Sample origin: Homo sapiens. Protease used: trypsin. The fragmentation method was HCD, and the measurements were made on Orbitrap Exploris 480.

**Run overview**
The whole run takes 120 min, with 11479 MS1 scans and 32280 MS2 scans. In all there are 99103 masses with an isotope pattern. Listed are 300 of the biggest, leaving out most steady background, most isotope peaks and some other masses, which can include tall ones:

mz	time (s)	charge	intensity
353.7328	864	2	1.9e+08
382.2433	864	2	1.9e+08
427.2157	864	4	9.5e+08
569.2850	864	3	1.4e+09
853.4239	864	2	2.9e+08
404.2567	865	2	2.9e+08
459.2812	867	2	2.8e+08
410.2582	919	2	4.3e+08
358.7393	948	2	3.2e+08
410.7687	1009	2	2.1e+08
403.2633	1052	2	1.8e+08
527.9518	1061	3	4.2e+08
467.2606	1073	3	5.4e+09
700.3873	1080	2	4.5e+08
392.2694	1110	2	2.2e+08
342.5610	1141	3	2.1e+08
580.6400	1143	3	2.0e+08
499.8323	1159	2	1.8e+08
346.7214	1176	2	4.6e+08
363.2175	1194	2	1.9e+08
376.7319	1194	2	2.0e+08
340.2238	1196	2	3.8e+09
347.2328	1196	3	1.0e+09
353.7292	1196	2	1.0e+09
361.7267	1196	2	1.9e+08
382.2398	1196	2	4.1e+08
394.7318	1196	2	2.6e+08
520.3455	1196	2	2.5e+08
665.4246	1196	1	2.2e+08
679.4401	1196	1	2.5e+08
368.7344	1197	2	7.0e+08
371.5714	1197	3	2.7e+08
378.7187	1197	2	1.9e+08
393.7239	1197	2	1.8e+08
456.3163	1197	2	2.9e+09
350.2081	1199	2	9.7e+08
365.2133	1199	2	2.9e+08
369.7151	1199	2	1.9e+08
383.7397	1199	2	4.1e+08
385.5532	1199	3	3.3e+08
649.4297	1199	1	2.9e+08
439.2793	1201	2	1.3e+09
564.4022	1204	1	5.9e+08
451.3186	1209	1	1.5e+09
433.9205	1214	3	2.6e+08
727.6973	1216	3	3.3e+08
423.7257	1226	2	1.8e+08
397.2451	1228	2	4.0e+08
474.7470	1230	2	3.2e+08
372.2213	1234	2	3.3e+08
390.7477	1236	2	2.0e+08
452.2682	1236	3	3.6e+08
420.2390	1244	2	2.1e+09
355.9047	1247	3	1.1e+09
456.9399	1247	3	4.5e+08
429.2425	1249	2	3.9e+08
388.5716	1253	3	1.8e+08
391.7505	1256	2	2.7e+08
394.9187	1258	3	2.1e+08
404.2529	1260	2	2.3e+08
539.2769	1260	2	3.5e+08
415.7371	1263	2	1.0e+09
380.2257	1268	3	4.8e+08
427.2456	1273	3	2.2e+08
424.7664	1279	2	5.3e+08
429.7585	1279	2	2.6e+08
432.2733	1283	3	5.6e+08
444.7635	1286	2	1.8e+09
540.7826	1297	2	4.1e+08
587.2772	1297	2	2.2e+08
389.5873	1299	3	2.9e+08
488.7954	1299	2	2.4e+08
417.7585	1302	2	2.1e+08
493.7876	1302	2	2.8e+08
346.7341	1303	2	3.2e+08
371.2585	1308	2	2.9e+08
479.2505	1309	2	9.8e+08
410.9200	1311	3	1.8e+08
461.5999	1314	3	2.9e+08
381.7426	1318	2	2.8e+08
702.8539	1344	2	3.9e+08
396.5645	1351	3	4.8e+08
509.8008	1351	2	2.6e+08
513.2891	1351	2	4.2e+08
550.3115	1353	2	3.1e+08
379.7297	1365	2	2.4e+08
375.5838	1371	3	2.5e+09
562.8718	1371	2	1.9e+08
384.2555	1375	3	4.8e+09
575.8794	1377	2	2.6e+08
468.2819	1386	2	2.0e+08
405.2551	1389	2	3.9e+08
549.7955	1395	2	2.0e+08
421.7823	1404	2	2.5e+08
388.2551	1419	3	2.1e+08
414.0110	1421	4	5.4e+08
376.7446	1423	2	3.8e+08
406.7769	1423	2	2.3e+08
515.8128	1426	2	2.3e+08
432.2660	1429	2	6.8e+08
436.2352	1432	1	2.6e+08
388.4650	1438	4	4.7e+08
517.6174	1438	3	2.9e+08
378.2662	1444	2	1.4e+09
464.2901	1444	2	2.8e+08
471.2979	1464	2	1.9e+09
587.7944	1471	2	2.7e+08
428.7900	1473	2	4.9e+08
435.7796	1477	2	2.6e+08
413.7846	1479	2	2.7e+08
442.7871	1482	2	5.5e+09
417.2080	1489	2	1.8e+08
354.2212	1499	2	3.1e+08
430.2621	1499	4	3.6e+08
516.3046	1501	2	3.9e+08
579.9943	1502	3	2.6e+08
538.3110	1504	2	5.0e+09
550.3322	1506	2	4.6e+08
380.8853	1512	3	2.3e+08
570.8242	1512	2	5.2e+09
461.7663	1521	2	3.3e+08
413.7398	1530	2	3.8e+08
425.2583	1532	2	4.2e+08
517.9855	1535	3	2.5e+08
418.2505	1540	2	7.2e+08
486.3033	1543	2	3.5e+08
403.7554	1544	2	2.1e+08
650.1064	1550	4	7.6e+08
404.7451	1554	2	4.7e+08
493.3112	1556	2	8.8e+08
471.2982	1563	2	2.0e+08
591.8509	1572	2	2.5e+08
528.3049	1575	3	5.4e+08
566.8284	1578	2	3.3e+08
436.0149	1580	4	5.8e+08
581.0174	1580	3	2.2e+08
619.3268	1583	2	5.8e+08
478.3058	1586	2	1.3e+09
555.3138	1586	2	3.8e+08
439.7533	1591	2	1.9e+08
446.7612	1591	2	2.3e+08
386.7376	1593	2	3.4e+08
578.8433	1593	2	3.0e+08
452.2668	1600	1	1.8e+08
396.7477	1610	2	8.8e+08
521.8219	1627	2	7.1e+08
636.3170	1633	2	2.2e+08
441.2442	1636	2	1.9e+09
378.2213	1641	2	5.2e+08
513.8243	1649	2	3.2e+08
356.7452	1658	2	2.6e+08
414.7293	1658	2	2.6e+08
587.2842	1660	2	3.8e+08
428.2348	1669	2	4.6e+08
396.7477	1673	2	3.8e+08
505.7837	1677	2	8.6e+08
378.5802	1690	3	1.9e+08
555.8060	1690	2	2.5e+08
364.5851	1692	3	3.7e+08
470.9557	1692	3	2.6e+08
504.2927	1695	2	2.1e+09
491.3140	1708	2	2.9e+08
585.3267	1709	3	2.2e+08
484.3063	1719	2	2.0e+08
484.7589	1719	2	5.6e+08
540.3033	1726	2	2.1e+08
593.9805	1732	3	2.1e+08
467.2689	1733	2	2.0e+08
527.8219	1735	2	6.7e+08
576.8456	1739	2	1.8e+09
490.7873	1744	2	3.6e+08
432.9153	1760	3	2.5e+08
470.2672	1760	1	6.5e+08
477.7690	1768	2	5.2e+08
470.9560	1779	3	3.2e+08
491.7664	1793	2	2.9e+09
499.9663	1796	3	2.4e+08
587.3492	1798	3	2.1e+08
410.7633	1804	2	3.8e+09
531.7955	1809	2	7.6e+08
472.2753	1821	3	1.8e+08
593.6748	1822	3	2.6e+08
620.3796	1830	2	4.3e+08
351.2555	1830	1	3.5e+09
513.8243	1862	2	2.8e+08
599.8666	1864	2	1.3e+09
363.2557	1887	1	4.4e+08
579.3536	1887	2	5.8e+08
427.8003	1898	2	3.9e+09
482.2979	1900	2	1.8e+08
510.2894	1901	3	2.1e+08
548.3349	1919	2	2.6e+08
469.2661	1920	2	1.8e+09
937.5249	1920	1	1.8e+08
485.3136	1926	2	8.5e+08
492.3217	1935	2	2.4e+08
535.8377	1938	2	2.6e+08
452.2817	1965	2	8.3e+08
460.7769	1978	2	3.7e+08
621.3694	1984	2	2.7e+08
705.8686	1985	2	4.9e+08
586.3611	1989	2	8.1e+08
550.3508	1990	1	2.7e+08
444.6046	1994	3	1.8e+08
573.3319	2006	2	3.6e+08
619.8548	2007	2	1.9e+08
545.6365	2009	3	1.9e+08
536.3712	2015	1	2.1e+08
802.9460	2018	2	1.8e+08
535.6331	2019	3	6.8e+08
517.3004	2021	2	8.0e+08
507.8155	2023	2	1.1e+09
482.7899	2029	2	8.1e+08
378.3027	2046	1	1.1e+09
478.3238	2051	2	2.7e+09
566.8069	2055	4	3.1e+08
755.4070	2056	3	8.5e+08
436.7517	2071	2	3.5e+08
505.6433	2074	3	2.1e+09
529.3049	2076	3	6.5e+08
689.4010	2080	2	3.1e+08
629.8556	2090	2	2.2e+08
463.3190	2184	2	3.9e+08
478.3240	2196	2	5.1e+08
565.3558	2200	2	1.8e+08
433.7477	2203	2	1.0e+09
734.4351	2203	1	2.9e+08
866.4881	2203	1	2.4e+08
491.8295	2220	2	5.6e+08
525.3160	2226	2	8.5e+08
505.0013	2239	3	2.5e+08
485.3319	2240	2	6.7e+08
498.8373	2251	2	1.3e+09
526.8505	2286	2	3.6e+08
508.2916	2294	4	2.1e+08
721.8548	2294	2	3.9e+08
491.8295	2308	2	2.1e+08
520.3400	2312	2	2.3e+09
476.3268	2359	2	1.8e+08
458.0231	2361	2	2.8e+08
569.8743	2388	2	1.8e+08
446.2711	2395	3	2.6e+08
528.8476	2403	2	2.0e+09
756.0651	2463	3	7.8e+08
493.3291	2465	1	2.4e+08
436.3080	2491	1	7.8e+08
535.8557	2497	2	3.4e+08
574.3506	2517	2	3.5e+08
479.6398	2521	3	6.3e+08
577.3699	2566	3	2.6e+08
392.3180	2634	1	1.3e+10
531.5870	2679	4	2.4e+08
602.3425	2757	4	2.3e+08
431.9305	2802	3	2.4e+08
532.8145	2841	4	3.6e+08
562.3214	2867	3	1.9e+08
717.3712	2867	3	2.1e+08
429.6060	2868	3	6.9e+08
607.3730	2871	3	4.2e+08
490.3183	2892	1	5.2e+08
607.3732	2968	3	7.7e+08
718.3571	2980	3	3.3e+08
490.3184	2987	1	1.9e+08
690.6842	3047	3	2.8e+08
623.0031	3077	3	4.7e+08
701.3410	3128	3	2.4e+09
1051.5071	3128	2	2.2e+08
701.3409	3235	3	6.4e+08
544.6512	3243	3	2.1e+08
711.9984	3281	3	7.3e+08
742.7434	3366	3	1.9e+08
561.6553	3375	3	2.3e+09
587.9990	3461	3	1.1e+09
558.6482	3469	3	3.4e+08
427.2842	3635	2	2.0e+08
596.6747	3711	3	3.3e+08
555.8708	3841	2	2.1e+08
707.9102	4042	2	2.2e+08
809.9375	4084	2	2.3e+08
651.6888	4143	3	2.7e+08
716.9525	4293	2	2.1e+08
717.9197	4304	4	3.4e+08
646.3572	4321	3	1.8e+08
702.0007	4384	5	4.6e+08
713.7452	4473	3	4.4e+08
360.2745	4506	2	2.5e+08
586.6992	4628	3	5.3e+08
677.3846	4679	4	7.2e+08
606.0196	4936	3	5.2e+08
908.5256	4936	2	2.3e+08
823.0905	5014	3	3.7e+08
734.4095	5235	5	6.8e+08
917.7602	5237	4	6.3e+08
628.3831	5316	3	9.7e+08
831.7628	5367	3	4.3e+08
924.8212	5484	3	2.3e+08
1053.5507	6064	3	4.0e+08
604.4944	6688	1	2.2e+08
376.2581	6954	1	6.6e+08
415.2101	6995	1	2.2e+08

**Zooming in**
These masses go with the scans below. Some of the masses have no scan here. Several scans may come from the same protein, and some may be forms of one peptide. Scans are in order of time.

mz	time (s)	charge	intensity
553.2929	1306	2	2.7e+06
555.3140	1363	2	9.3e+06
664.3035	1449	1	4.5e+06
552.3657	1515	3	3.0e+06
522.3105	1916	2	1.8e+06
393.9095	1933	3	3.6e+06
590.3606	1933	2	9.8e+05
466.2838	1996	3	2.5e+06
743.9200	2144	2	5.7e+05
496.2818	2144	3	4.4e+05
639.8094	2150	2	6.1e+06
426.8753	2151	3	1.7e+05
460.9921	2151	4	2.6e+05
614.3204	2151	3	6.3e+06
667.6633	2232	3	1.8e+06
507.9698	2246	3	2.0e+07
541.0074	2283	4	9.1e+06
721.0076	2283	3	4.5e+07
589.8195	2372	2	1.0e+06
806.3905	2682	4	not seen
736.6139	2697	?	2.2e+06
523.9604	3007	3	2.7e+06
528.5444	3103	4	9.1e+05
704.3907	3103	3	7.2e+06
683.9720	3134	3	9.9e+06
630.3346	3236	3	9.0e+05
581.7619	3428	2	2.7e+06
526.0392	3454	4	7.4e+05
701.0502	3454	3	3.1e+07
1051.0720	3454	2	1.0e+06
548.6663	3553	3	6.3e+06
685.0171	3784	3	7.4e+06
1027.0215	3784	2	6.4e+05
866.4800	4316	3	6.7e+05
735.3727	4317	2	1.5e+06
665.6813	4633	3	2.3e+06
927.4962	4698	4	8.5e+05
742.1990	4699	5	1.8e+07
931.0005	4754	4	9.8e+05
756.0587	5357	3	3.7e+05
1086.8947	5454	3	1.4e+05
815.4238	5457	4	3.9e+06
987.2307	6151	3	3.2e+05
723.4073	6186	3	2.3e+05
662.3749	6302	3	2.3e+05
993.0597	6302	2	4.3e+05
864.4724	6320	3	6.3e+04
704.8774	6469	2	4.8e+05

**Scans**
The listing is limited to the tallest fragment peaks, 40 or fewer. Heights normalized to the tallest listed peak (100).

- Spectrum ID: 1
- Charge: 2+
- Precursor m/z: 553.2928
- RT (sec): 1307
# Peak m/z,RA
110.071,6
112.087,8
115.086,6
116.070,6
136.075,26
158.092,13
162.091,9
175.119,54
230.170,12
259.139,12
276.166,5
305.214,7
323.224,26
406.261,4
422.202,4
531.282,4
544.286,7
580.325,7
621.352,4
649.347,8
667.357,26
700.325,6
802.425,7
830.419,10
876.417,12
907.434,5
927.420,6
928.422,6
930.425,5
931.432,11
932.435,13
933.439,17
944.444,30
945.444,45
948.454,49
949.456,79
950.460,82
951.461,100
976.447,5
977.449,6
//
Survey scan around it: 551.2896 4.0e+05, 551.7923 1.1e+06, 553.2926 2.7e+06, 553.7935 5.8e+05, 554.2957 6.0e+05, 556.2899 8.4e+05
Annotated peaks: y1 at 175.119 | y2 at 276.166 | y6 at 700.325 | b1 at 406.261 | b3 at 580.325 | b4 at 667.357 | b5 at 830.419 | y1-NH3 at 158.092 | y2-NH3 at 259.139 | y3-NH3 at 422.202 | b4-H2O at 649.347 | a5 at 802.425 | p-H2O++ at 544.286 | imm(R-NH3) at 112.087 | imm(Y) at 136.075 | whole tag at 305.214
Best match: [TMTpro]-TSSSYTR
Reliability: 99%

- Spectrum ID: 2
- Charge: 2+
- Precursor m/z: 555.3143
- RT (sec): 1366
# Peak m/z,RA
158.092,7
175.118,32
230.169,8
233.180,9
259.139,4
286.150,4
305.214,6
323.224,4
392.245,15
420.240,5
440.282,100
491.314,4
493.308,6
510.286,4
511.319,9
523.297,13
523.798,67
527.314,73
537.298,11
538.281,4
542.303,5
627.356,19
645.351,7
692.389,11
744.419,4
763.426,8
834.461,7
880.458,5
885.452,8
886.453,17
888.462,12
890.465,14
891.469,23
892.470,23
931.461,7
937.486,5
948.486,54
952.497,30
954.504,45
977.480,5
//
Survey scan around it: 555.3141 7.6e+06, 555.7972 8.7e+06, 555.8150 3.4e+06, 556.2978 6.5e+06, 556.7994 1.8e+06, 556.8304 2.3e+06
Annotated peaks: y1 at 175.118 | b1 at 392.245 | b2 at 491.314 | b4 at 692.389 | b5 at 763.426 | b6 at 834.461 | y1-NH3 at 158.092 | y2-NH3 at 259.139 | whole tag at 305.214
Best match: [TMTpro]-SVSNAATR
Reliability: 90%

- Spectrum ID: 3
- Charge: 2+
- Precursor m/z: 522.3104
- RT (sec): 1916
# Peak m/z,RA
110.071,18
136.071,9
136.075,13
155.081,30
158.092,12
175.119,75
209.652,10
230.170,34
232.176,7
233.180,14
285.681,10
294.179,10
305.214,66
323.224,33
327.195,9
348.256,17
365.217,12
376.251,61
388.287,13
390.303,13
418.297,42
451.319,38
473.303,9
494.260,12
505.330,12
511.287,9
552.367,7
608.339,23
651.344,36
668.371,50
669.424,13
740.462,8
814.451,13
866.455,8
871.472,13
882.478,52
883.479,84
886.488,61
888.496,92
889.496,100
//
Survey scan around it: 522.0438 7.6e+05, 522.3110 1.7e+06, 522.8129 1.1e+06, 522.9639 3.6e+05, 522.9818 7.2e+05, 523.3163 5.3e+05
Annotated peaks: y1 at 175.119 | y6 at 668.371 | b1 at 376.251 | b2 at 473.303 | b4 at 669.424 | b5 at 740.462 | y1-NH3 at 158.092 | y6-NH3 at 651.344 | a1 at 348.256 | int. PPV at 294.179 | int. PPVA at 365.217 | int. PPVAE at 494.260 | whole tag at 305.214
Best match: [TMTpro]-APPVAER
Reliability: 95%

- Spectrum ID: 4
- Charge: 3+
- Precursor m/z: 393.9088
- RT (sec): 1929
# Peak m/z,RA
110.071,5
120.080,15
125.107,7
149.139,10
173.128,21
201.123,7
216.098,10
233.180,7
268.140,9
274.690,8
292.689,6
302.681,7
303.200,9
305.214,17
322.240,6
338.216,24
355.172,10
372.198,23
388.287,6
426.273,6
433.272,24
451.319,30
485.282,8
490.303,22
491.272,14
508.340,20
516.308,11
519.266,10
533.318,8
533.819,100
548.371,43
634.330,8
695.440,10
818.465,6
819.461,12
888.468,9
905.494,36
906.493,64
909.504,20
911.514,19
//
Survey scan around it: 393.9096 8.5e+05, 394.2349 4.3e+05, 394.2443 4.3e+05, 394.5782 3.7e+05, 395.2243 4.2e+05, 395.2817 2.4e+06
Annotated peaks: y1 at 451.319 | y2 at 548.371 | y2++ at 274.690 | y3 at 695.440 | y4++ at 426.273 | y5++ at 490.303 | y6++ at 533.819 | b2 at 201.123 | b4 at 485.282 | a2 at 173.128 | int. SQR at 372.198 | int. SQRF at 519.266 | imm(F) at 120.080 | whole tag at 305.214
Best match: LSQRFPK[TMTpro]
Reliability: 99%

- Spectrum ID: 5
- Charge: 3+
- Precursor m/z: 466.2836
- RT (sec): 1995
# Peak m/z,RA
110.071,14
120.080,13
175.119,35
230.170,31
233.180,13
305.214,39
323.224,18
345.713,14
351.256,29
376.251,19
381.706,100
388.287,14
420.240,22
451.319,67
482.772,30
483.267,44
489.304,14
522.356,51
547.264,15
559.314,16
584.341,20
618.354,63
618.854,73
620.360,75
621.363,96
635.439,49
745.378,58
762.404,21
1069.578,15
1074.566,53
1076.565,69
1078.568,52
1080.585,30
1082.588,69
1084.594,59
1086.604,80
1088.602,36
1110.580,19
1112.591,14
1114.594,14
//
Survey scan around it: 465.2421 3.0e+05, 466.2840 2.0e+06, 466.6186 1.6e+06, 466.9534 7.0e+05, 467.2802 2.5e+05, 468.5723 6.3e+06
Annotated peaks: y1 at 451.319 | y2 at 522.356 | y3 at 635.439 | y6++ at 489.304 | b1 at 420.240 | b4 at 762.404 | b4++ at 381.706 | b2-NH3 at 559.314 | b4-NH3 at 745.378 | whole tag at 305.214
Best match: [TMTpro]-DRADLAK[TMTpro]
Reliability: 98%

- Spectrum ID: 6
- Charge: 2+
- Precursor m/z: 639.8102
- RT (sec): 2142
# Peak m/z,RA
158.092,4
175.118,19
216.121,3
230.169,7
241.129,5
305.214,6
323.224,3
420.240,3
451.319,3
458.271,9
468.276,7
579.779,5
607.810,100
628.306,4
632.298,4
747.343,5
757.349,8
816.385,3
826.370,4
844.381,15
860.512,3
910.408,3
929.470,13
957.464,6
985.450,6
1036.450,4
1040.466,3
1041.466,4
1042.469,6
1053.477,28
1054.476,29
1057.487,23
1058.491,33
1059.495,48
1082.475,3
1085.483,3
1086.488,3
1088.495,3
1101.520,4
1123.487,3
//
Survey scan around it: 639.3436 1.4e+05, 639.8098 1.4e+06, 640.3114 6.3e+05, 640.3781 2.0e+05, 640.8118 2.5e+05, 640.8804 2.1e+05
Annotated peaks: y1 at 175.118 | b1 at 468.276 | b2 at 628.306 | b3 at 757.349 | b4 at 844.381 | b5 at 957.464 | y1-NH3 at 158.092 | y4-CH4SO at 458.271 | y6-CH4SO at 747.343 | b4-H2O at 826.370 | b6-H2O at 1086.488 | a4 at 816.385 | a5 at 929.470 | p-CH4SO++ at 607.810 | whole tag at 305.214
Best match: [TMTpro]-YC[Carbamidomethyl]ESIM[Oxidation]R
Reliability: 99%

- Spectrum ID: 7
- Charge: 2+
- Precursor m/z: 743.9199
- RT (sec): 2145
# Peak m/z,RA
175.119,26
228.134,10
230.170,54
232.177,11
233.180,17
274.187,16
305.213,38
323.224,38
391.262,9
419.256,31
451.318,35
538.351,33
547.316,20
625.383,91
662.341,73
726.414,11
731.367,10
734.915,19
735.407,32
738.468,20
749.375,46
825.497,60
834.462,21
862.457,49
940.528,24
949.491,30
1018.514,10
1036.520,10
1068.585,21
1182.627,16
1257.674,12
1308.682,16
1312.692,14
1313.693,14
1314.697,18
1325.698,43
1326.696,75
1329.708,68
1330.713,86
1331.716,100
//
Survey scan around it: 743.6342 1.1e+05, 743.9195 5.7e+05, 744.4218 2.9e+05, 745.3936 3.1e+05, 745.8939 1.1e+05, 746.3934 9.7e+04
Annotated peaks: y1 at 451.318 | y2 at 538.351 | y3 at 625.383 | y4 at 738.468 | y5 at 825.497 | y6 at 940.528 | y7 at 1068.585 | b1 at 419.256 | b2 at 547.316 | b3 at 662.341 | b4 at 749.375 | b5 at 862.457 | b6 at 949.491 | b7 at 1036.520 | b4-H2O at 731.367 | b7-H2O at 1018.514 | a1 at 391.262 | a5 at 834.462 | p-H2O++ at 734.915 | p-NH3++ at 735.407 | whole tag at 305.213
Best match: [TMTpro]-NQDSISSK[TMTpro]
Reliability: 99%

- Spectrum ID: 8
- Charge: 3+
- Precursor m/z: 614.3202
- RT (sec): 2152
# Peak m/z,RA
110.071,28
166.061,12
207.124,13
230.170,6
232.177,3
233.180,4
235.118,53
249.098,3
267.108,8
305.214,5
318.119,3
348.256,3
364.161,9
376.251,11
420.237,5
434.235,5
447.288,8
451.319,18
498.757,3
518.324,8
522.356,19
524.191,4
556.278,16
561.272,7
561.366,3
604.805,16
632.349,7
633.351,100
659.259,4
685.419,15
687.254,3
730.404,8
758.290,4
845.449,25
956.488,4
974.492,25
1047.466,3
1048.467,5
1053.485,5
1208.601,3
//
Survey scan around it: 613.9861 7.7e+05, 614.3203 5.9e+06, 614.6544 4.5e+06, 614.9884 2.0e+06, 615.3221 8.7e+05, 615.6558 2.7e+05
Annotated peaks: y1 at 451.319 | y2 at 522.356 | y3 at 685.419 | y4 at 845.449 | y5 at 974.492 | y6++ at 556.278 | y7 at 1208.601 | y7++ at 604.805 | b1 at 376.251 | b2 at 447.288 | b3 at 518.324 | b4 at 633.351 | b5 at 730.404 | b6++ at 434.235 | b7++ at 498.757 | y5-H2O at 956.488 | a1 at 348.256 | int. PH-CO at 207.124 | int. PH at 235.118 | int. HE-H2O at 249.098 | int. HE at 267.108 | int. PHE at 364.161 | int. PHEC[Carbamidomethyl] at 524.191 | int. PHEC[Carbamidomethyl]Y at 687.254 | int. PHEC[Carbamidomethyl]YA at 758.290 | imm(H) at 110.071 | whole tag at 305.214
Best match: [TMTpro]-AAADPHEC[Carbamidomethyl]YAK[TMTpro]
Reliability: 99%

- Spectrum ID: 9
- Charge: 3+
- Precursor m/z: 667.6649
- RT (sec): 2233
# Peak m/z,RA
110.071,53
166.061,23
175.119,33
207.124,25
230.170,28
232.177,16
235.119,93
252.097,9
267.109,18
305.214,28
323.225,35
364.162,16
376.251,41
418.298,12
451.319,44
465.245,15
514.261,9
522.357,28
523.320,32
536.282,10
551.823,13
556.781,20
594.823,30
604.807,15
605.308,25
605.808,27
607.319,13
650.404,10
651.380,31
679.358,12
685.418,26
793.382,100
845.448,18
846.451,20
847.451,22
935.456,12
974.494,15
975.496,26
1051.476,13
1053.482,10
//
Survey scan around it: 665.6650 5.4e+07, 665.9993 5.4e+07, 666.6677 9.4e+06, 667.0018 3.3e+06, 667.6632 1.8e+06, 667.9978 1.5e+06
Relative to scan 8, this peptide measures about 160.03 Da heavier. Recurring here: scan 8's y1, y2, y3, y4, y5 and y7++. Shifted by that mass: scan 8's b1 to 536.282 (b2 here), b2 to 607.319 (b3 here), b4 to 793.382 (b5 here).
Annotated peaks: y1 at 451.319 | y2 at 522.357 | y3 at 685.418 | y4 at 845.448 | y5 at 974.494 | y7++ at 604.807 | b1 at 465.245 | b2 at 536.282 | b3 at 607.319 | b5 at 793.382 | int. PHE at 364.162 | imm(H) at 110.071 | whole tag at 305.214
Best match: [TMTpro]-C[Carbamidomethyl]AAADPHEC[Carbamidomethyl]YAK[TMTpro]
Reliability: 99%

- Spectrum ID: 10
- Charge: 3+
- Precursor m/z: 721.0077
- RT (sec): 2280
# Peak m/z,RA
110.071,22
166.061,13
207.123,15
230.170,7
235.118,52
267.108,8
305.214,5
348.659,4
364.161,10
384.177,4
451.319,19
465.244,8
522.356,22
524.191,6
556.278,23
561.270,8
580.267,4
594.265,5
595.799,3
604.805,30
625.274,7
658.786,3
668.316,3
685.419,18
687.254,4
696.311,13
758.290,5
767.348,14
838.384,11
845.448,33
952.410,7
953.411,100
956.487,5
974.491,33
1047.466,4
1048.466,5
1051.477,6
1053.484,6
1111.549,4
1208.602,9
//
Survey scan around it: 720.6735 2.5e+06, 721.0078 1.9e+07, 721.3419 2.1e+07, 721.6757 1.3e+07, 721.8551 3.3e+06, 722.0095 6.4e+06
Relative to scan 9, this peptide measures about 160.03 Da heavier. Shared peaks include that scan's b1, y1, y2, y3, y4, y5 and y7++. Moved by the same mass: that scan's b2 to 696.311 (b3 here), b3 to 767.348 (b4 here), b5 to 953.411 (b6 here).
Annotated peaks: y1 at 451.319 | y2 at 522.356 | y3 at 685.419 | y4 at 845.448 | y5 at 974.491 | y6 at 1111.549 | y6++ at 556.278 | y7 at 1208.602 | y7++ at 604.805 | b1 at 465.244 | b2 at 625.274 | b3 at 696.311 | b4 at 767.348 | b5 at 838.384 | b6 at 953.411 | b8++ at 594.265 | b9++ at 658.786 | y5-H2O at 956.487 | y7-H2O++ at 595.799 | a3 at 668.316 | int. PH-CO at 207.123 | int. PH at 235.118 | int. HE at 267.108 | int. PHE at 364.161 | int. PHEC[Carbamidomethyl] at 524.191 | int. PHEC[Carbamidomethyl]Y at 687.254 | int. PHEC[Carbamidomethyl]YA at 758.290 | imm(H) at 110.071 | whole tag at 305.214
Best match: [TMTpro]-C[Carbamidomethyl]C[Carbamidomethyl]AAADPHEC[Carbamidomethyl]YAK[TMTpro]
Reliability: 99%

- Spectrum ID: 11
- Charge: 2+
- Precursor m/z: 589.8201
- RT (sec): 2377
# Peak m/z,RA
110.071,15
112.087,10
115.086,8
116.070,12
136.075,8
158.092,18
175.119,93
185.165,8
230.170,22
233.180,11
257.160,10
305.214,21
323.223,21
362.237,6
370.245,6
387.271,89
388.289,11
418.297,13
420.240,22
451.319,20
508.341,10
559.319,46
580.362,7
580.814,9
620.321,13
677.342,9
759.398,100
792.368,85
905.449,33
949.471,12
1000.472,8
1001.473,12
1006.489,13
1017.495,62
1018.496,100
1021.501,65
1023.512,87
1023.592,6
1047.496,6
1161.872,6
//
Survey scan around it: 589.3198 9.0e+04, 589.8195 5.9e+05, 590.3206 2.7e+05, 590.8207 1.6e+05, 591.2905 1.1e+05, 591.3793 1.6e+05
Annotated peaks: y1 at 175.119 | y3 at 387.271 | y5 at 559.319 | y7 at 759.398 | b1 at 420.240 | b3 at 620.321 | b4 at 677.342 | b5 at 792.368 | b6 at 905.449 | y1-NH3 at 158.092 | y2-NH3 at 257.160 | y3-NH3 at 370.245 | p-H2O++ at 580.814 | imm(R-NH3) at 112.087 | whole tag at 305.214
Best match: [TMTpro]-DAEGDLVR
Reliability: 99%

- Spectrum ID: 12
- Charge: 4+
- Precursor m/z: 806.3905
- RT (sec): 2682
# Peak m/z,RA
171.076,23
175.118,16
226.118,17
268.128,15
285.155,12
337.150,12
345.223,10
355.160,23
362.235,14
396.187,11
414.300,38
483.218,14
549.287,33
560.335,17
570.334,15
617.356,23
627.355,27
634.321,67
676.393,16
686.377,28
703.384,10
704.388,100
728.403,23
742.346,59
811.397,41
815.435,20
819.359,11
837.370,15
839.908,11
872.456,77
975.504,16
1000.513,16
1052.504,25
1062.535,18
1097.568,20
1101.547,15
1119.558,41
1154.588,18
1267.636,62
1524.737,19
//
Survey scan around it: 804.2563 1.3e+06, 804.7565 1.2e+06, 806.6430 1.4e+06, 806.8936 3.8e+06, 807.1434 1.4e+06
Annotated peaks: y1 at 175.118 | y3 at 345.223 | y5 at 570.334 | y6 at 627.355 | y7 at 728.403 | y8 at 815.435 | y9 at 872.456 | y10 at 1000.513 | y11 at 1097.568 | y11++ at 549.287 | y12 at 1154.588 | y13 at 1267.636 | y13++ at 634.321 | y16 at 1524.737 | y17++ at 811.397 | y18++ at 839.908 | y23++ at 1052.504 | b1 at 362.235 | b3 at 560.335 | b4 at 617.356 | b5 at 704.388 | b8 at 975.504 | b9 at 1062.535 | b10 at 1119.558 | b5-H2O at 686.377 | b10-H2O at 1101.547 | a5 at 676.393 | int. P[Oxidation]G at 171.076 | int. PQ at 226.118 | int. GPP[Oxidation] at 268.128 | int. SGPP[Oxidation] at 355.160 | int. P[Oxidation]GPQ at 396.187 | int. PP[Oxidation]GSAG at 483.218
Best match: [TMTpro]-GPTGSP[Oxidation]GTSGPP[Oxidation]GSAGPP[Oxidation]GSP[Oxidation]GPQGSTGPQGIR
Reliability: 65%

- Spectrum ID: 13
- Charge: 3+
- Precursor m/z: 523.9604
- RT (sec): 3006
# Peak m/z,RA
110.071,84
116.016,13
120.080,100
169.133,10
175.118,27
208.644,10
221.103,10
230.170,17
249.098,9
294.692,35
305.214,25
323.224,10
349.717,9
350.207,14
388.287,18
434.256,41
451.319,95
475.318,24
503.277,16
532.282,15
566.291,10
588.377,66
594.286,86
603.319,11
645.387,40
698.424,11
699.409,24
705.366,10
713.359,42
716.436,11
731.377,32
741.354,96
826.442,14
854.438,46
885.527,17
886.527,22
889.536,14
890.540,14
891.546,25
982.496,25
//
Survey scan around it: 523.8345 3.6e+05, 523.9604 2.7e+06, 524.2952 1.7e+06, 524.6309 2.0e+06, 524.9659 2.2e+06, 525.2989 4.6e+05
Annotated peaks: y1 at 451.319 | y2 at 588.377 | y2++ at 294.692 | y3 at 716.436 | b1 at 434.256 | b2 at 594.286 | b3 at 741.354 | b4 at 854.438 | b5 at 982.496 | y3-H2O at 698.424 | y3-NH3 at 699.409 | y3-NH3++ at 350.207 | a2 at 566.291 | a3 at 713.359 | a4 at 826.442 | imm(H) at 110.071 | imm(F) at 120.080 | whole tag at 305.214
Best match: [TMTpro]-EC[Carbamidomethyl]FLQHK[TMTpro]
Reliability: 99%

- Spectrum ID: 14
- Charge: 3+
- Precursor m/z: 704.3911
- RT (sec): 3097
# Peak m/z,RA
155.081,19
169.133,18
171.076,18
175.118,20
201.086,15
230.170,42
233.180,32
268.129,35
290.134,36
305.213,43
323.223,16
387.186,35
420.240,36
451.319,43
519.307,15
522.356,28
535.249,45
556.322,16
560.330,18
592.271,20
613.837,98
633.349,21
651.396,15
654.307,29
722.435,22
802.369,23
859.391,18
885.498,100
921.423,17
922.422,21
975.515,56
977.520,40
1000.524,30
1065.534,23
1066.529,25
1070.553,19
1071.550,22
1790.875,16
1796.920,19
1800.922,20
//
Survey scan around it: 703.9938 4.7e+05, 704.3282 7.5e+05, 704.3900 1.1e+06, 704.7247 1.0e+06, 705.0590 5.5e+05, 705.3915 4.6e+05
Annotated peaks: y1 at 451.319 | y2 at 522.356 | y3 at 651.396 | y4 at 722.435 | y5 at 885.498 | y6 at 1000.524 | b1 at 420.240 | b2 at 519.307 | b4++ at 556.322 | b5++ at 613.837 | whole tag at 305.213
Best match: [TMTpro]-DVC[Carbamidomethyl]K[TMTpro]N[Deamidated]YAEAK[TMTpro]
Reliability: 99%

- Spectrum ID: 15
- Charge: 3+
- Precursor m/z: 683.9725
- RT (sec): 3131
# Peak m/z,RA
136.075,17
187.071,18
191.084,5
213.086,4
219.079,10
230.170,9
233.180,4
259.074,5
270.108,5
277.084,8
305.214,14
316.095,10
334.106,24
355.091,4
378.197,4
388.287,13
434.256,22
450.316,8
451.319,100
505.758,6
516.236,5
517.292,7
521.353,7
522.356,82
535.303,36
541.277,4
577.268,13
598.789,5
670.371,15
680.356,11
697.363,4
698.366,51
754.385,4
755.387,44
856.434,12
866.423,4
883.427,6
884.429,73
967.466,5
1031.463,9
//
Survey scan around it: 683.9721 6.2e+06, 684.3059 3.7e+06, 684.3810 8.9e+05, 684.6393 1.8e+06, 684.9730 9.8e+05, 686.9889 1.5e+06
Annotated peaks: y1 at 451.319 | y2 at 522.356 | b1 at 434.256 | b2 at 535.303 | b3 at 698.366 | b4 at 755.387 | b5 at 884.429 | b6 at 1031.463 | b2-H2O at 517.292 | b3-H2O at 680.356 | b5-H2O at 866.423 | b6-CH4SO at 967.466 | a3 at 670.371 | a5 at 856.434 | int. GE at 187.071 | int. M[Oxidation]A-CO at 191.084 | int. M[Oxidation]A at 219.079 | int. EM[Oxidation]-H2O at 259.074 | int. EM[Oxidation] at 277.084 | int. GEM[Oxidation]-H2O at 316.095 | int. GEM[Oxidation] at 334.106 | imm(Y) at 136.075 | whole tag at 305.214
Best match: [TMTpro]-ETYGEM[Oxidation]ADC[Carbamidomethyl]C[Trioxidation]AK[TMTpro]
Reliability: 85%

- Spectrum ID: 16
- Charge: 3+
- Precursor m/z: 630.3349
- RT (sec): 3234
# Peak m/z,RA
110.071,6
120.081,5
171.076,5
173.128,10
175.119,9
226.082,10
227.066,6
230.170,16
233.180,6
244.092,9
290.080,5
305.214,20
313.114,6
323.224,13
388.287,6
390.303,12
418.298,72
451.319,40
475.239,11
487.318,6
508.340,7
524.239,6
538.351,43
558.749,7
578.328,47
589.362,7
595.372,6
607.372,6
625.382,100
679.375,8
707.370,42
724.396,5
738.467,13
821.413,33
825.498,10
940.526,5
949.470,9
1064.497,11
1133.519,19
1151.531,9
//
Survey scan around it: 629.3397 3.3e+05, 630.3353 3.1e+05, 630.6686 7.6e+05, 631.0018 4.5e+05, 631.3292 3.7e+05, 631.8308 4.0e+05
Relative to scan 7, this peptide measures about 402.16 Da heavier. Shared peaks include that scan's y1, y2, y3, y4, y5 and y6. Shifted by that mass: that scan's b1 to 821.413 (b4 here), b2 to 949.470 (b5 here), b3 to 1064.497 (b6 here), b4 to 1151.531 (b7 here).
Annotated peaks: y1 at 451.319 | y2 at 538.351 | y3 at 625.382 | y4 at 738.467 | y5 at 825.498 | y6 at 940.526 | b1 at 418.298 | b2 at 578.328 | b3 at 707.370 | b4 at 821.413 | b5 at 949.470 | b6 at 1064.497 | b7 at 1151.531 | y3-H2O at 607.372 | b7-H2O at 1133.519 | a1 at 390.303 | a3 at 679.375 | int. EN-H2O at 226.082 | int. EN at 244.092 | int. C[Carbamidomethyl]E at 290.080 | whole tag at 305.214
Best match: [TMTpro]-IC[Carbamidomethyl]ENQDSISSK[TMTpro]
Reliability: 99%

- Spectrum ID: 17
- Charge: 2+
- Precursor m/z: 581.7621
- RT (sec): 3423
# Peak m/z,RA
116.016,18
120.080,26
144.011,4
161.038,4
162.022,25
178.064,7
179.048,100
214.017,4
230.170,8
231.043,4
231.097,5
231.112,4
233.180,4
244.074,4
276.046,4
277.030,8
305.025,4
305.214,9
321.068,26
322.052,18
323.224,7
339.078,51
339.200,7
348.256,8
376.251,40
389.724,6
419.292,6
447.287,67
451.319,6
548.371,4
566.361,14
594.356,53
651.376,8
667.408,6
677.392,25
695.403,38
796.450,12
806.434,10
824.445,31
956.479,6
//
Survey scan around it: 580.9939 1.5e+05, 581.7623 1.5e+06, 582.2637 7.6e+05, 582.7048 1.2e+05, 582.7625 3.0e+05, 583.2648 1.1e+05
Annotated peaks: y1 at 179.048 | y2 at 339.078 | b1 at 376.251 | b2 at 447.287 | b3 at 594.356 | b4 at 695.403 | b5 at 824.445 | y1-H2O at 161.038 | y2-H2O at 321.068 | b4-H2O at 677.392 | b5-H2O at 806.434 | a1 at 348.256 | a2 at 419.292 | a3 at 566.361 | a4 at 667.408 | a5 at 796.450 | int. TE at 231.097 | imm(F) at 120.080 | whole tag at 305.214
Best match: [TMTpro]-AAFTEC[Carbamidomethyl]C[Carbamidomethyl]
Reliability: 99%

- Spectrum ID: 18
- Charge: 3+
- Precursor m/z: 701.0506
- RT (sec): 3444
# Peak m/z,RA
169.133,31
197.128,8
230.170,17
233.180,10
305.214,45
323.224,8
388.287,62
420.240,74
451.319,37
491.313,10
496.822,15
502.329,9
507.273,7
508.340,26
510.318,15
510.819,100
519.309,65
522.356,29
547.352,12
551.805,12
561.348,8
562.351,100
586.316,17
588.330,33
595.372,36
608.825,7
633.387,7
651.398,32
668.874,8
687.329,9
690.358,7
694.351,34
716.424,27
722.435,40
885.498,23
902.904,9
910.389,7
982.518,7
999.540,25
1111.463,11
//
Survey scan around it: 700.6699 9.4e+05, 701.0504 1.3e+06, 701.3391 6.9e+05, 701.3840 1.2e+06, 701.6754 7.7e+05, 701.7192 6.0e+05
Compared with scan 14, this peptide measures about 10.02 Da lighter. Shared peaks include scan 14's b1, b2, y1, y2, y3, y4 and y5. Shifted by that mass, divided by the ion's charge: that scan's b5++ to 608.825.
Annotated peaks: y1 at 451.319 | y2 at 522.356 | y3 at 651.398 | y4 at 722.435 | y5 at 885.498 | y6 at 999.540 | y7++ at 716.424 | b1 at 420.240 | b2 at 519.309 | b4++ at 551.805 | b5++ at 608.825 | b6++ at 690.358 | y3-H2O at 633.387 | y6-NH3 at 982.518 | a2 at 491.313 | whole tag at 305.214
Best match: [TMTpro]-DVC[Trioxidation]K[TMTpro]NYAEAK[TMTpro]
Reliability: 90%

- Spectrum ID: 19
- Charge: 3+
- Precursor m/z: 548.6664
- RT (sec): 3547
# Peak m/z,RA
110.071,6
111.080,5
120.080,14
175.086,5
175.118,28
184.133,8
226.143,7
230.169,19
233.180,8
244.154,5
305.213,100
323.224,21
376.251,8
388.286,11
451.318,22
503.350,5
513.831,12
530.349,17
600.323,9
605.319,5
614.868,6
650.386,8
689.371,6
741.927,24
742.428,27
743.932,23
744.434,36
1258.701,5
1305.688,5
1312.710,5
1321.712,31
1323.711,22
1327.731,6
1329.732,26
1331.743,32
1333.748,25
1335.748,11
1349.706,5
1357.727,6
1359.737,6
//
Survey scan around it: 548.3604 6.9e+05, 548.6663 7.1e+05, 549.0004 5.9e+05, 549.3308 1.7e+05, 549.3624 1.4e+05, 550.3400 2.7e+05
Annotated peaks: y1 at 175.118 | y6 at 689.371 | b1 at 376.251 | b4++ at 513.831 | b5++ at 614.868 | b6++ at 650.386 | imm(F) at 120.080 | whole tag at 305.213
Best match: [TMTpro]-AFK[TMTpro]AW[Oxidation]AVAR
Reliability: 40%

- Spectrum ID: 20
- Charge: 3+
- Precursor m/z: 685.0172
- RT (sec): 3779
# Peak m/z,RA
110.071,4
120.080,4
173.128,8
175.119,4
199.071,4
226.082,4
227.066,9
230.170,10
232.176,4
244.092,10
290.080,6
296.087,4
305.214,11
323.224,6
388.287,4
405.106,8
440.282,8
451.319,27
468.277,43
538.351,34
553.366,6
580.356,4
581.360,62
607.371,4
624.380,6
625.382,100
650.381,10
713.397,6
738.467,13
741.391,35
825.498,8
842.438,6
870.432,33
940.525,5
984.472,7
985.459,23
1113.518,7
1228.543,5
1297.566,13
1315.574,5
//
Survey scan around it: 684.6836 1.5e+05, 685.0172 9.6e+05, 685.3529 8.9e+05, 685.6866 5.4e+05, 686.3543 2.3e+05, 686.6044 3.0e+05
Compared with scan 16, the neutral mass is about 164.05 Da heavier. Shared peaks include scan 16's y1, y2, y3, y4, y5 and y6. Moved by the same mass: that scan's b4 to 985.459 (b5 here), b5 to 1113.518 (b6 here), b6 to 1228.543 (b7 here), b7 to 1315.574 (b8 here).
Annotated peaks: y1 at 451.319 | y2 at 538.351 | y3 at 625.382 | y4 at 738.467 | y5 at 825.498 | y6 at 940.525 | b1 at 468.277 | b2 at 581.360 | b3 at 741.391 | b4 at 870.432 | b5 at 985.459 | b6 at 1113.518 | b7 at 1228.543 | b8 at 1315.574 | y3-H2O at 607.371 | b8-H2O at 1297.566 | a1 at 440.282 | a2 at 553.366 | a3 at 713.397 | a4 at 842.438 | int. N[Deamidated]Q at 244.092 | int. C[Carbamidomethyl]E at 290.080 | int. C[Carbamidomethyl]EN[Deamidated] at 405.106 | whole tag at 305.214
Best match: [TMTpro]-YIC[Carbamidomethyl]EN[Deamidated]QDSISSK[TMTpro]
Reliability: 85%
Next best: [TMTpro]-YIC[Carbamidomethyl]ENQ[Deamidated]DSISSK[TMTpro] [15%]
Too few site-determining ions to place the modification firmly.

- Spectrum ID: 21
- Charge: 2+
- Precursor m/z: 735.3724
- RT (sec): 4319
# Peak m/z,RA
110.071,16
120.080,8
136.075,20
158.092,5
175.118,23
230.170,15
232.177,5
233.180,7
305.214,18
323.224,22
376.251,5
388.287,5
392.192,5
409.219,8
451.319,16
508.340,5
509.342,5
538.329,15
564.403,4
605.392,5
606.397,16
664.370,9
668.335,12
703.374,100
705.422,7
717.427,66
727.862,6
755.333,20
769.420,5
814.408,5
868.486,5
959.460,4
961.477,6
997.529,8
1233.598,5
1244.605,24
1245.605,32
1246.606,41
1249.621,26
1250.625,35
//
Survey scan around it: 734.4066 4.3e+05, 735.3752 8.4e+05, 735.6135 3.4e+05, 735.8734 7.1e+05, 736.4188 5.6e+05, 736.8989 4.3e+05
Annotated peaks: y1 at 175.118 | y3 at 409.219 | y6 at 814.408 | y7 at 961.477 | b4 at 769.420 | y1-NH3 at 158.092 | y3-NH3 at 392.192 | b4-CH4SO at 705.422 | b5-CH4SO at 868.486 | b6-CH4SO at 997.529 | p-CH4SO++ at 703.374 | imm(F) at 120.080 | imm(Y) at 136.075 | whole tag at 305.214
Best match: [TMTpro]-GM[Oxidation]FLYEYAR
Reliability: 90%

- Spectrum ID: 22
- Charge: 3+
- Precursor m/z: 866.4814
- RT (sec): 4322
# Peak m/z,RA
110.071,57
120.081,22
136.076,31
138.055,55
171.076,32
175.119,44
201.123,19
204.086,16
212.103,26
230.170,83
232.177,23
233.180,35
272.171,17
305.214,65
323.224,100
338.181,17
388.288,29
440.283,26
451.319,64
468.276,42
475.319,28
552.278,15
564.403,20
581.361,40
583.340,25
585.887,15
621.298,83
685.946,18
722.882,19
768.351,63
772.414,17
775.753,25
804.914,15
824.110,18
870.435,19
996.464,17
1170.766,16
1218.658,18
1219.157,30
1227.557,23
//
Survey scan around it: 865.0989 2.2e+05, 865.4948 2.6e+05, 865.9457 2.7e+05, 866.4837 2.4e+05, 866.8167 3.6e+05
Relative to scan 20, the neutral mass is about 544.39 Da heavier. Recurring here: that scan's b1, b2, b4 and y1.
Annotated peaks: y1 at 451.319 | y2 at 564.403 | y5 at 1170.766 | y5++ at 585.887 | y7++ at 685.946 | b1 at 468.276 | b2 at 581.361 | b4 at 870.435 | b7 at 1227.557 | a1 at 440.283 | imm(Y) at 136.076 | whole tag at 305.214
Best match: [TMTpro]-YIC[Carbamidomethyl]ENQDSISSK[TMTpro]LK[TMTpro]
Reliability: 99%

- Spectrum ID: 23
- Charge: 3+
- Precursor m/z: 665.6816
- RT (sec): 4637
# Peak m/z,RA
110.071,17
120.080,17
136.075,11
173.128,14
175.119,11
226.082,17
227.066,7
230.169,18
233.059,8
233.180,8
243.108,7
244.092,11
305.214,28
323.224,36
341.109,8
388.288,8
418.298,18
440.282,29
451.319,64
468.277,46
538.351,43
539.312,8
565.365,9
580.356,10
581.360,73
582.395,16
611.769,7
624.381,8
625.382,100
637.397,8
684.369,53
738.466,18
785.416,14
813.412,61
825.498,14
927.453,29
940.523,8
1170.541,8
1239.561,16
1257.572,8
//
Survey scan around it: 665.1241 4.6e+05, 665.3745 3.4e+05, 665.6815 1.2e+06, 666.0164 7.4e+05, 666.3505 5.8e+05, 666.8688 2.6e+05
Relative to scan 20, the neutral mass is about 58.01 Da lighter. Recurring here: scan 20's b1, b2, y1, y2, y3, y4, y5 and y6. Shifted by that mass: scan 20's b5 to 927.453, b7 to 1170.541, b8 to 1257.572.
Annotated peaks: y1 at 451.319 | y2 at 538.351 | y3 at 625.382 | y4 at 738.466 | y5 at 825.498 | y6 at 940.523 | b1 at 468.277 | b2 at 581.360 | b3 at 684.369 | b4 at 813.412 | b5 at 927.453 | b7 at 1170.541 | b8 at 1257.572 | b8-H2O at 1239.561 | a1 at 440.282 | a4 at 785.416 | int. EN-H2O at 226.082 | int. CE at 233.059 | int. NQ at 243.108 | int. EN at 244.092 | imm(Y) at 136.075 | whole tag at 305.214
Best match: [TMTpro]-YICENQDSISSK[TMTpro]
Reliability: 99%

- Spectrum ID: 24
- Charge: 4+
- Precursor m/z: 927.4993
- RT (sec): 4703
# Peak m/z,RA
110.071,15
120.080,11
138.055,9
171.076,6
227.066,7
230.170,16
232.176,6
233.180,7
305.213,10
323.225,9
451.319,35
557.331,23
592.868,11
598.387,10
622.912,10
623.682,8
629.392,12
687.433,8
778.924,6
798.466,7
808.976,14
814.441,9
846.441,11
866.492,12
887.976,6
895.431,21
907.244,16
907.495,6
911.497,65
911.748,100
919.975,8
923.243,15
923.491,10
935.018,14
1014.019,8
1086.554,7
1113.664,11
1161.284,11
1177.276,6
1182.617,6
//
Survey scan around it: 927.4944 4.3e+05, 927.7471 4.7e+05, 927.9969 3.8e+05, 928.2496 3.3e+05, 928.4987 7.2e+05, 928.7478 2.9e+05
Annotated peaks: y1 at 451.319 | y5++ at 622.912 | y6++ at 687.433 | y8++ at 808.976 | y9++ at 866.492 | y10++ at 935.018 | y10+++ at 623.682 | b7 at 1113.664 | b7++ at 557.331 | b12++ at 846.441 | b13++ at 919.975 | p-CH4SO++++ at 911.497 | p-NH3++++ at 923.243 | imm(H) at 110.071 | imm(F) at 120.080 | whole tag at 305.213 | p-CH4SO++++ isotope at 911.748 | p-NH3++++ isotope at 923.491
Best match: [TMTpro]-LVRPEVDVM[Oxidation]C[Carbamidomethyl]TAFHDNEETFLK[TMTpro]K[TMTpro]
Reliability: 90%

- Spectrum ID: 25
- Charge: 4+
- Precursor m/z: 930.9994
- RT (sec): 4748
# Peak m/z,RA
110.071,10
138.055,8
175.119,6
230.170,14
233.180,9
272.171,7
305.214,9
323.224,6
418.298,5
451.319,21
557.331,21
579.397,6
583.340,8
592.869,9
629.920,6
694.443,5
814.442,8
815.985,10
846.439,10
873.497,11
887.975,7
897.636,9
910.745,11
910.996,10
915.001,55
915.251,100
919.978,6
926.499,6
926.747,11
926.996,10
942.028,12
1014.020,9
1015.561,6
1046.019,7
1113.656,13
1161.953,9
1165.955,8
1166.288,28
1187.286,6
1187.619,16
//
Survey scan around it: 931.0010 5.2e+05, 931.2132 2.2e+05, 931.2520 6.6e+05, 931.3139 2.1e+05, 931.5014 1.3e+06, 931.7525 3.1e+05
Annotated peaks: no ion series assigned
Best match: unassigned

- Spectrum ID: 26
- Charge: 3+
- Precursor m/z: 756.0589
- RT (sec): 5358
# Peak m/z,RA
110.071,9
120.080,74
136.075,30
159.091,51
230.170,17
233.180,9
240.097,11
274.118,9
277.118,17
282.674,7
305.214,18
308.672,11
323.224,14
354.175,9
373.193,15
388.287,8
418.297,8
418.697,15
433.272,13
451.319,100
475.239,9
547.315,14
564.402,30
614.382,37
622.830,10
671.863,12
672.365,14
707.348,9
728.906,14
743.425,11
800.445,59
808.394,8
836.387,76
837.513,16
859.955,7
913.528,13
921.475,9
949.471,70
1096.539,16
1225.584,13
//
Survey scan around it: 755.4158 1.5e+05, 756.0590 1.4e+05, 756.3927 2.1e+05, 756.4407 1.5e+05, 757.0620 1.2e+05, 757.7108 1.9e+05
Annotated peaks: y1 at 451.319 | y2 at 614.382 | y3 at 743.425 | y4 at 800.445 | y5 at 913.528 | b1 at 433.272 | b2 at 547.315 | b3 at 707.348 | b4 at 836.387 | b5 at 949.471 | b6 at 1096.539 | b7 at 1225.584 | a4 at 808.394 | a5 at 921.475 | int. FE at 277.118 | imm(F) at 120.080 | imm(Y) at 136.075 | whole tag at 305.214
Best match: [TMTpro]-QNC[Carbamidomethyl]ELFEQLGEYK[TMTpro]
Reliability: 99%

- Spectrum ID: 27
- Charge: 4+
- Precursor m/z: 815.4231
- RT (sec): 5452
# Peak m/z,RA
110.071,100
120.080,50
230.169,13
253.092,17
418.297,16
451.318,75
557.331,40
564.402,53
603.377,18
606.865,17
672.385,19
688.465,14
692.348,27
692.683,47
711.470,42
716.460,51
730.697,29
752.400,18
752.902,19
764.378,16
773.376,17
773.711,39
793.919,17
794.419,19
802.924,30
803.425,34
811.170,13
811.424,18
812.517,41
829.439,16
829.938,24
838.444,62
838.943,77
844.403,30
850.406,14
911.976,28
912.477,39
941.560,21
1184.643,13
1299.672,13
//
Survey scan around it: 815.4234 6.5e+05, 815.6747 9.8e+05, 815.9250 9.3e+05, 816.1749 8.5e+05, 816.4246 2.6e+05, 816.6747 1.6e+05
Annotated peaks: y1 at 451.318 | y2 at 564.402 | y3 at 711.470 | y4 at 812.517 | y5 at 941.560 | y7 at 1184.643 | y8 at 1299.672 | b1 at 418.297 | b7++ at 557.331 | b8++ at 606.865 | b9++ at 672.385 | b10++ at 752.400 | b11++ at 802.924 | b12++ at 838.444 | b13++ at 911.976 | b15+++ at 692.348 | b17+++ at 773.376 | b11-H2O++ at 793.919 | b12-H2O++ at 829.439 | p-NH3++++ at 811.170 | int. HD at 253.092 | imm(H) at 110.071 | imm(F) at 120.080 | b15+++ isotope at 692.683 | b10++ isotope at 752.902 | b17+++ isotope at 773.711 | b11-H2O++ isotope at 794.419 | b11++ isotope at 803.425 | p-NH3++++ isotope at 811.424 | b12-H2O++ isotope at 829.938 | b12++ isotope at 838.943 | b13++ isotope at 912.477
Best match: [TMTpro]-LVRPEVDVMC[Carbamidomethyl]TAFHDNEETFLK[TMTpro]
Reliability: 99%

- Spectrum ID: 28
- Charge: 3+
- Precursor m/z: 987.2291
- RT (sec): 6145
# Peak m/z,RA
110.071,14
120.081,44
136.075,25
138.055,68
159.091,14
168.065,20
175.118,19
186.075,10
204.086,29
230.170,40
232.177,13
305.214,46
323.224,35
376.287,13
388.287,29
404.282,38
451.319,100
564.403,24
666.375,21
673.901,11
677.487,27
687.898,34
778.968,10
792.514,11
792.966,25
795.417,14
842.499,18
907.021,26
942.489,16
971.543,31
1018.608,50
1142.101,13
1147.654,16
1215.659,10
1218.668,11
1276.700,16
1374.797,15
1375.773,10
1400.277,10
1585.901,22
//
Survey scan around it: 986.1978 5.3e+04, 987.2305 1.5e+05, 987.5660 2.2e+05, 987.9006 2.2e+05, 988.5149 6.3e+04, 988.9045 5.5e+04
Annotated peaks: y1 at 451.319 | y2 at 564.403 | y3 at 677.487 | y4 at 792.514 | y6 at 1018.608 | y7 at 1147.654 | y8 at 1276.700 | y9 at 1375.773 | y11 at 1585.901 | b1 at 404.282 | b3 at 666.375 | b4 at 795.417 | b5 at 942.489 | b6 at 1374.797 | b6++ at 687.898 | b8++ at 792.966 | b9++ at 842.499 | b10++ at 907.021 | b11++ at 971.543 | b14++ at 1142.101 | a1 at 376.287 | imm(F) at 120.081 | whole tag at 305.214
Best match: [TMTpro]-VFDEFK[TMTpro]PLVEEPQ[Deamidated]N[Deamidated]LIK[TMTpro]
Reliability: 98%

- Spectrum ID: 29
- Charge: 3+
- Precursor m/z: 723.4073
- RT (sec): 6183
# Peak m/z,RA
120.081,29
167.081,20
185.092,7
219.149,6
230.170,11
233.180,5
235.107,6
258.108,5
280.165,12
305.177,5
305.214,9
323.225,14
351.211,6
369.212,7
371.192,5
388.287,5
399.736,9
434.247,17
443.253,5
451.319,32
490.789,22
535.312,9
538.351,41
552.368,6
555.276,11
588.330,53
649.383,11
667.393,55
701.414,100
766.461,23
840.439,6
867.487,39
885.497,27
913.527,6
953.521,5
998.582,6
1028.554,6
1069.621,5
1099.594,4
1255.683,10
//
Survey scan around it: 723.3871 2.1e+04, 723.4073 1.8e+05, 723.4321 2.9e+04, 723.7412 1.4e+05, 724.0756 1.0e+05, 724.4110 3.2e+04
Annotated peaks: y1 at 451.319 | y2 at 538.351 | y3 at 667.393 | y4 at 766.461 | y5 at 913.527 | y6 at 1028.554 | y7 at 1099.594 | b3 at 588.330 | b4 at 701.414 | b6 at 885.497 | b7 at 998.582 | b8 at 1069.621 | b10 at 1255.683 | y3-H2O at 649.383 | b6-H2O at 867.487 | int. PS-H2O at 167.081 | int. PS at 185.092 | int. AAD at 258.108 | int. PSLA at 369.212 | int. LAAD at 371.192 | int. PSLAAD at 555.276 | imm(F) at 120.081 | whole tag at 305.214
Best match: [TMTpro]-PADLPSLAADFVESK[TMTpro]
Reliability: 99%

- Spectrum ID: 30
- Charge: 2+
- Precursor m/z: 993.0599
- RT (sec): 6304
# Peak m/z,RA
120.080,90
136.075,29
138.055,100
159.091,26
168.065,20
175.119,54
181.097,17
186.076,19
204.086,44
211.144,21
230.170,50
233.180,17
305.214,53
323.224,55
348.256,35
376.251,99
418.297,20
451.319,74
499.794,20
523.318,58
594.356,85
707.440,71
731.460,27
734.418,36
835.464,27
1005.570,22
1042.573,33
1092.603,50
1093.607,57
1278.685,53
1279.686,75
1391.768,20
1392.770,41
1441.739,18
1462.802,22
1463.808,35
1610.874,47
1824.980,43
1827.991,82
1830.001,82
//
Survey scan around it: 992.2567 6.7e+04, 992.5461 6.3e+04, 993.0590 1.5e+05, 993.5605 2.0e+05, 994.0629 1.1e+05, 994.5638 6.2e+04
Annotated peaks: y1 at 175.119 | y6 at 734.418 | y7 at 835.464 | y9 at 1005.570 | y10 at 1092.603 | y11 at 1278.685 | y12 at 1391.768 | y13 at 1462.802 | b1 at 376.251 | b2 at 523.318 | b3 at 594.356 | b4 at 707.440 | a1 at 348.256 | int. PL at 211.144 | imm(F) at 120.080 | imm(W) at 159.091 | whole tag at 305.214 | y10 isotope at 1093.607 | y11 isotope at 1279.686 | y13 isotope at 1463.808
Best match: [TMTpro]-AFALWSAVTPLTFTR
Reliability: 99%

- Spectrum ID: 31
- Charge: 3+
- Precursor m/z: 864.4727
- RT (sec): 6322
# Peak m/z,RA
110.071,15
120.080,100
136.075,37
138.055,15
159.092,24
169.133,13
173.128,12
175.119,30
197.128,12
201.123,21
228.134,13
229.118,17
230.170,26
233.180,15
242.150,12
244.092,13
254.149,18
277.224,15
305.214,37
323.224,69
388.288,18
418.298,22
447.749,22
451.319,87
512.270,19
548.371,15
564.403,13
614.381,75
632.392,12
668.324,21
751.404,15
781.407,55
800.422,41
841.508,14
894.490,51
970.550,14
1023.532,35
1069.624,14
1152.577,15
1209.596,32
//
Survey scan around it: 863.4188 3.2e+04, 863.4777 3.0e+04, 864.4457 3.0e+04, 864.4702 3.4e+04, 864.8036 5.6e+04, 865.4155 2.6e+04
Annotated peaks: y1 at 451.319 | y2 at 614.381 | y4 at 841.508 | y5 at 970.550 | y6 at 1069.624 | b3 at 668.324 | b4 at 781.407 | b5 at 894.490 | b6 at 1023.532 | b7 at 1152.577 | b8 at 1209.596 | int. TV-CO at 173.128 | int. TV at 201.123 | int. NI at 228.134 | int. DL at 229.118 | int. EN at 244.092 | imm(Y) at 136.075 | whole tag at 305.214
Best match: [TMTpro]-M[Oxidation]TDLLEEGITVVENIYK[TMTpro]
Reliability: 99%

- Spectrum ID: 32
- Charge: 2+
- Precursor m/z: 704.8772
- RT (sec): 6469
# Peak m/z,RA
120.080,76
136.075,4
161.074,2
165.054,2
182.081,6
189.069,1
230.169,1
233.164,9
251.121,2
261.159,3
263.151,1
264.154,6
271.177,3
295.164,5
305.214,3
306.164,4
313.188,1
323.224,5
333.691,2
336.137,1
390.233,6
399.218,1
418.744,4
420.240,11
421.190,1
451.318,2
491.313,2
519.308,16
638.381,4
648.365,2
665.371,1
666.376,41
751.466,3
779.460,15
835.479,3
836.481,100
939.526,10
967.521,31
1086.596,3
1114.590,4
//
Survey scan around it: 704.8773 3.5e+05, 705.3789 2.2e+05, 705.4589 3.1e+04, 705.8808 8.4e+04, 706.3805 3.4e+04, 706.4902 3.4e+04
Annotated peaks: y1 at 182.081 | y2 at 295.164 | b1 at 420.240 | b2 at 519.308 | b3 at 666.376 | b4 at 779.460 | b5 at 836.481 | b6 at 967.521 | b7 at 1114.590 | b3-H2O at 648.365 | a2 at 491.313 | a3 at 638.381 | a4 at 751.466 | a6 at 939.526 | a7 at 1086.596 | int. GM-CO at 161.074 | int. GM at 189.069 | int. FL-CO at 233.164 | int. FL at 261.159 | int. GMF at 336.137 | imm(F) at 120.080 | imm(Y) at 136.075 | whole tag at 305.214
Best match: [TMTpro]-DVFLGMFLY
Reliability: 99%

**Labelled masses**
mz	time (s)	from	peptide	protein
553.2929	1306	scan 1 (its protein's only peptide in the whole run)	[TMTpro]-TSSSYTR	PPP1R12A (rests on one peptide)
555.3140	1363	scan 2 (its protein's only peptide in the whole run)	[TMTpro]-SVSNAATR	GNLY (rests on one peptide)
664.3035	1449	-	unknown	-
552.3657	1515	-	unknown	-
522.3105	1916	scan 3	[TMTpro]-APPVAER	STXBP3
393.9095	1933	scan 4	LSQRFPK[TMTpro]	ALB
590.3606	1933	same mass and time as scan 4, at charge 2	LSQRFPK[TMTpro]	ALB
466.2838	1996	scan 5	[TMTpro]-DRADLAK[TMTpro]	ALB
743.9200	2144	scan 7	[TMTpro]-NQDSISSK[TMTpro]	ALB
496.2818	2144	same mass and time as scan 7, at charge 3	[TMTpro]-NQDSISSK[TMTpro]	ALB
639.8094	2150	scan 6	[TMTpro]-YC[Carbamidomethyl]ESIM[Oxidation]R	ANG
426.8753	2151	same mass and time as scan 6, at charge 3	[TMTpro]-YC[Carbamidomethyl]ESIM[Oxidation]R	ANG
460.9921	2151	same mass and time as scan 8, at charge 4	[TMTpro]-AAADPHEC[Carbamidomethyl]YAK[TMTpro]	ALB
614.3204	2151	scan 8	[TMTpro]-AAADPHEC[Carbamidomethyl]YAK[TMTpro]	ALB
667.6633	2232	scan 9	[TMTpro]-C[Carbamidomethyl]AAADPHEC[Carbamidomethyl]YAK[TMTpro]	ALB
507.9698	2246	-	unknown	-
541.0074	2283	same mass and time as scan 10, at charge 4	[TMTpro]-C[Carbamidomethyl]C[Carbamidomethyl]AAADPHEC[Carbamidomethyl]YAK[TMTpro]	ALB
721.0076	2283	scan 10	[TMTpro]-C[Carbamidomethyl]C[Carbamidomethyl]AAADPHEC[Carbamidomethyl]YAK[TMTpro]	ALB
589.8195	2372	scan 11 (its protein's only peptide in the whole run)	[TMTpro]-DAEGDLVR	NCF4 (rests on one peptide)
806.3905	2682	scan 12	[TMTpro]-GPTGSP[Oxidation]GTSGPP[Oxidation]GSAGPP[Oxidation]GSP[Oxidation]GPQGSTGPQGIR (uncertain)	COL5A2, if the peptide is right
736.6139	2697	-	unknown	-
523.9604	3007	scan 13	[TMTpro]-EC[Carbamidomethyl]FLQHK[TMTpro]	ALB
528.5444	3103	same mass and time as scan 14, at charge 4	[TMTpro]-DVC[Carbamidomethyl]K[TMTpro]N[Deamidated]YAEAK[TMTpro]	ALB
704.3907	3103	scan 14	[TMTpro]-DVC[Carbamidomethyl]K[TMTpro]N[Deamidated]YAEAK[TMTpro]	ALB
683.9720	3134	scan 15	[TMTpro]-ETYGEM[Oxidation]ADC[Carbamidomethyl]C[Trioxidation]AK[TMTpro]	ALB
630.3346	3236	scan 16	[TMTpro]-IC[Carbamidomethyl]ENQDSISSK[TMTpro]	ALB
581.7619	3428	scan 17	[TMTpro]-AAFTEC[Carbamidomethyl]C[Carbamidomethyl]	ALB
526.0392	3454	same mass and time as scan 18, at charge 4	[TMTpro]-DVC[Trioxidation]K[TMTpro]NYAEAK[TMTpro]	ALB
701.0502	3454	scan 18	[TMTpro]-DVC[Trioxidation]K[TMTpro]NYAEAK[TMTpro]	ALB
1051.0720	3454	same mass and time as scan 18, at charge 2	[TMTpro]-DVC[Trioxidation]K[TMTpro]NYAEAK[TMTpro]	ALB
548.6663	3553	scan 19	[TMTpro]-AFK[TMTpro]AW[Oxidation]AVAR (only a guess)	ALB, if the peptide is right
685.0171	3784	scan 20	[TMTpro]-YIC[Carbamidomethyl]EN[Deamidated]QDSISSK[TMTpro] (site uncertain)	ALB
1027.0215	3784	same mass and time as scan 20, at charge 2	[TMTpro]-YIC[Carbamidomethyl]EN[Deamidated]QDSISSK[TMTpro] (site uncertain)	ALB
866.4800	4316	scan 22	[TMTpro]-YIC[Carbamidomethyl]ENQDSISSK[TMTpro]LK[TMTpro]	ALB
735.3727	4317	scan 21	[TMTpro]-GM[Oxidation]FLYEYAR	ALB
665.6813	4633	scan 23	[TMTpro]-YICENQDSISSK[TMTpro]	ALB
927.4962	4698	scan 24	[TMTpro]-LVRPEVDVM[Oxidation]C[Carbamidomethyl]TAFHDNEETFLK[TMTpro]K[TMTpro]	ALB
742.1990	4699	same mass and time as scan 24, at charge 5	[TMTpro]-LVRPEVDVM[Oxidation]C[Carbamidomethyl]TAFHDNEETFLK[TMTpro]K[TMTpro]	ALB
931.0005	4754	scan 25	unknown	-
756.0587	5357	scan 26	[TMTpro]-QNC[Carbamidomethyl]ELFEQLGEYK[TMTpro]	ALB
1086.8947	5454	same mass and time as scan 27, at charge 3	[TMTpro]-LVRPEVDVMC[Carbamidomethyl]TAFHDNEETFLK[TMTpro]	ALB
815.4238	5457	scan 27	[TMTpro]-LVRPEVDVMC[Carbamidomethyl]TAFHDNEETFLK[TMTpro]	ALB
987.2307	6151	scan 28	[TMTpro]-VFDEFK[TMTpro]PLVEEPQ[Deamidated]N[Deamidated]LIK[TMTpro]	ALB
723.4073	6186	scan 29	[TMTpro]-PADLPSLAADFVESK[TMTpro]	ALB
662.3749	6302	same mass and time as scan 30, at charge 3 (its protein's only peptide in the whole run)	[TMTpro]-AFALWSAVTPLTFTR	MMP9 (rests on one peptide)
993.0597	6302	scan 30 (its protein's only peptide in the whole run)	[TMTpro]-AFALWSAVTPLTFTR	MMP9 (rests on one peptide)
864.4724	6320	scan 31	[TMTpro]-M[Oxidation]TDLLEEGITVVENIYK[TMTpro]	STXBP3
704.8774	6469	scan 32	[TMTpro]-DVFLGMFLY	ALB

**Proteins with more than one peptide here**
- Scans 3 and 31: 2 peptides of Syntaxin-binding protein 3 (STXBP3, O00186). These scans cover residues 2-8 and 51-67 of its 592 residues.
- Scans 4, 5, 7, 8, 9, 10, 13, 14, 15, 16, 17, 18, 20, 21, 22, 23, 24, 26, 27, 28, 29 and 32: 20 peptides of Albumin (ALB, P02768). These scans cover residues 106-117, 124-130, 139-161, 187-193, 243-249, 280-300, 323-360 and 384-426 of its 609 residues. Scan 19 may belong here too.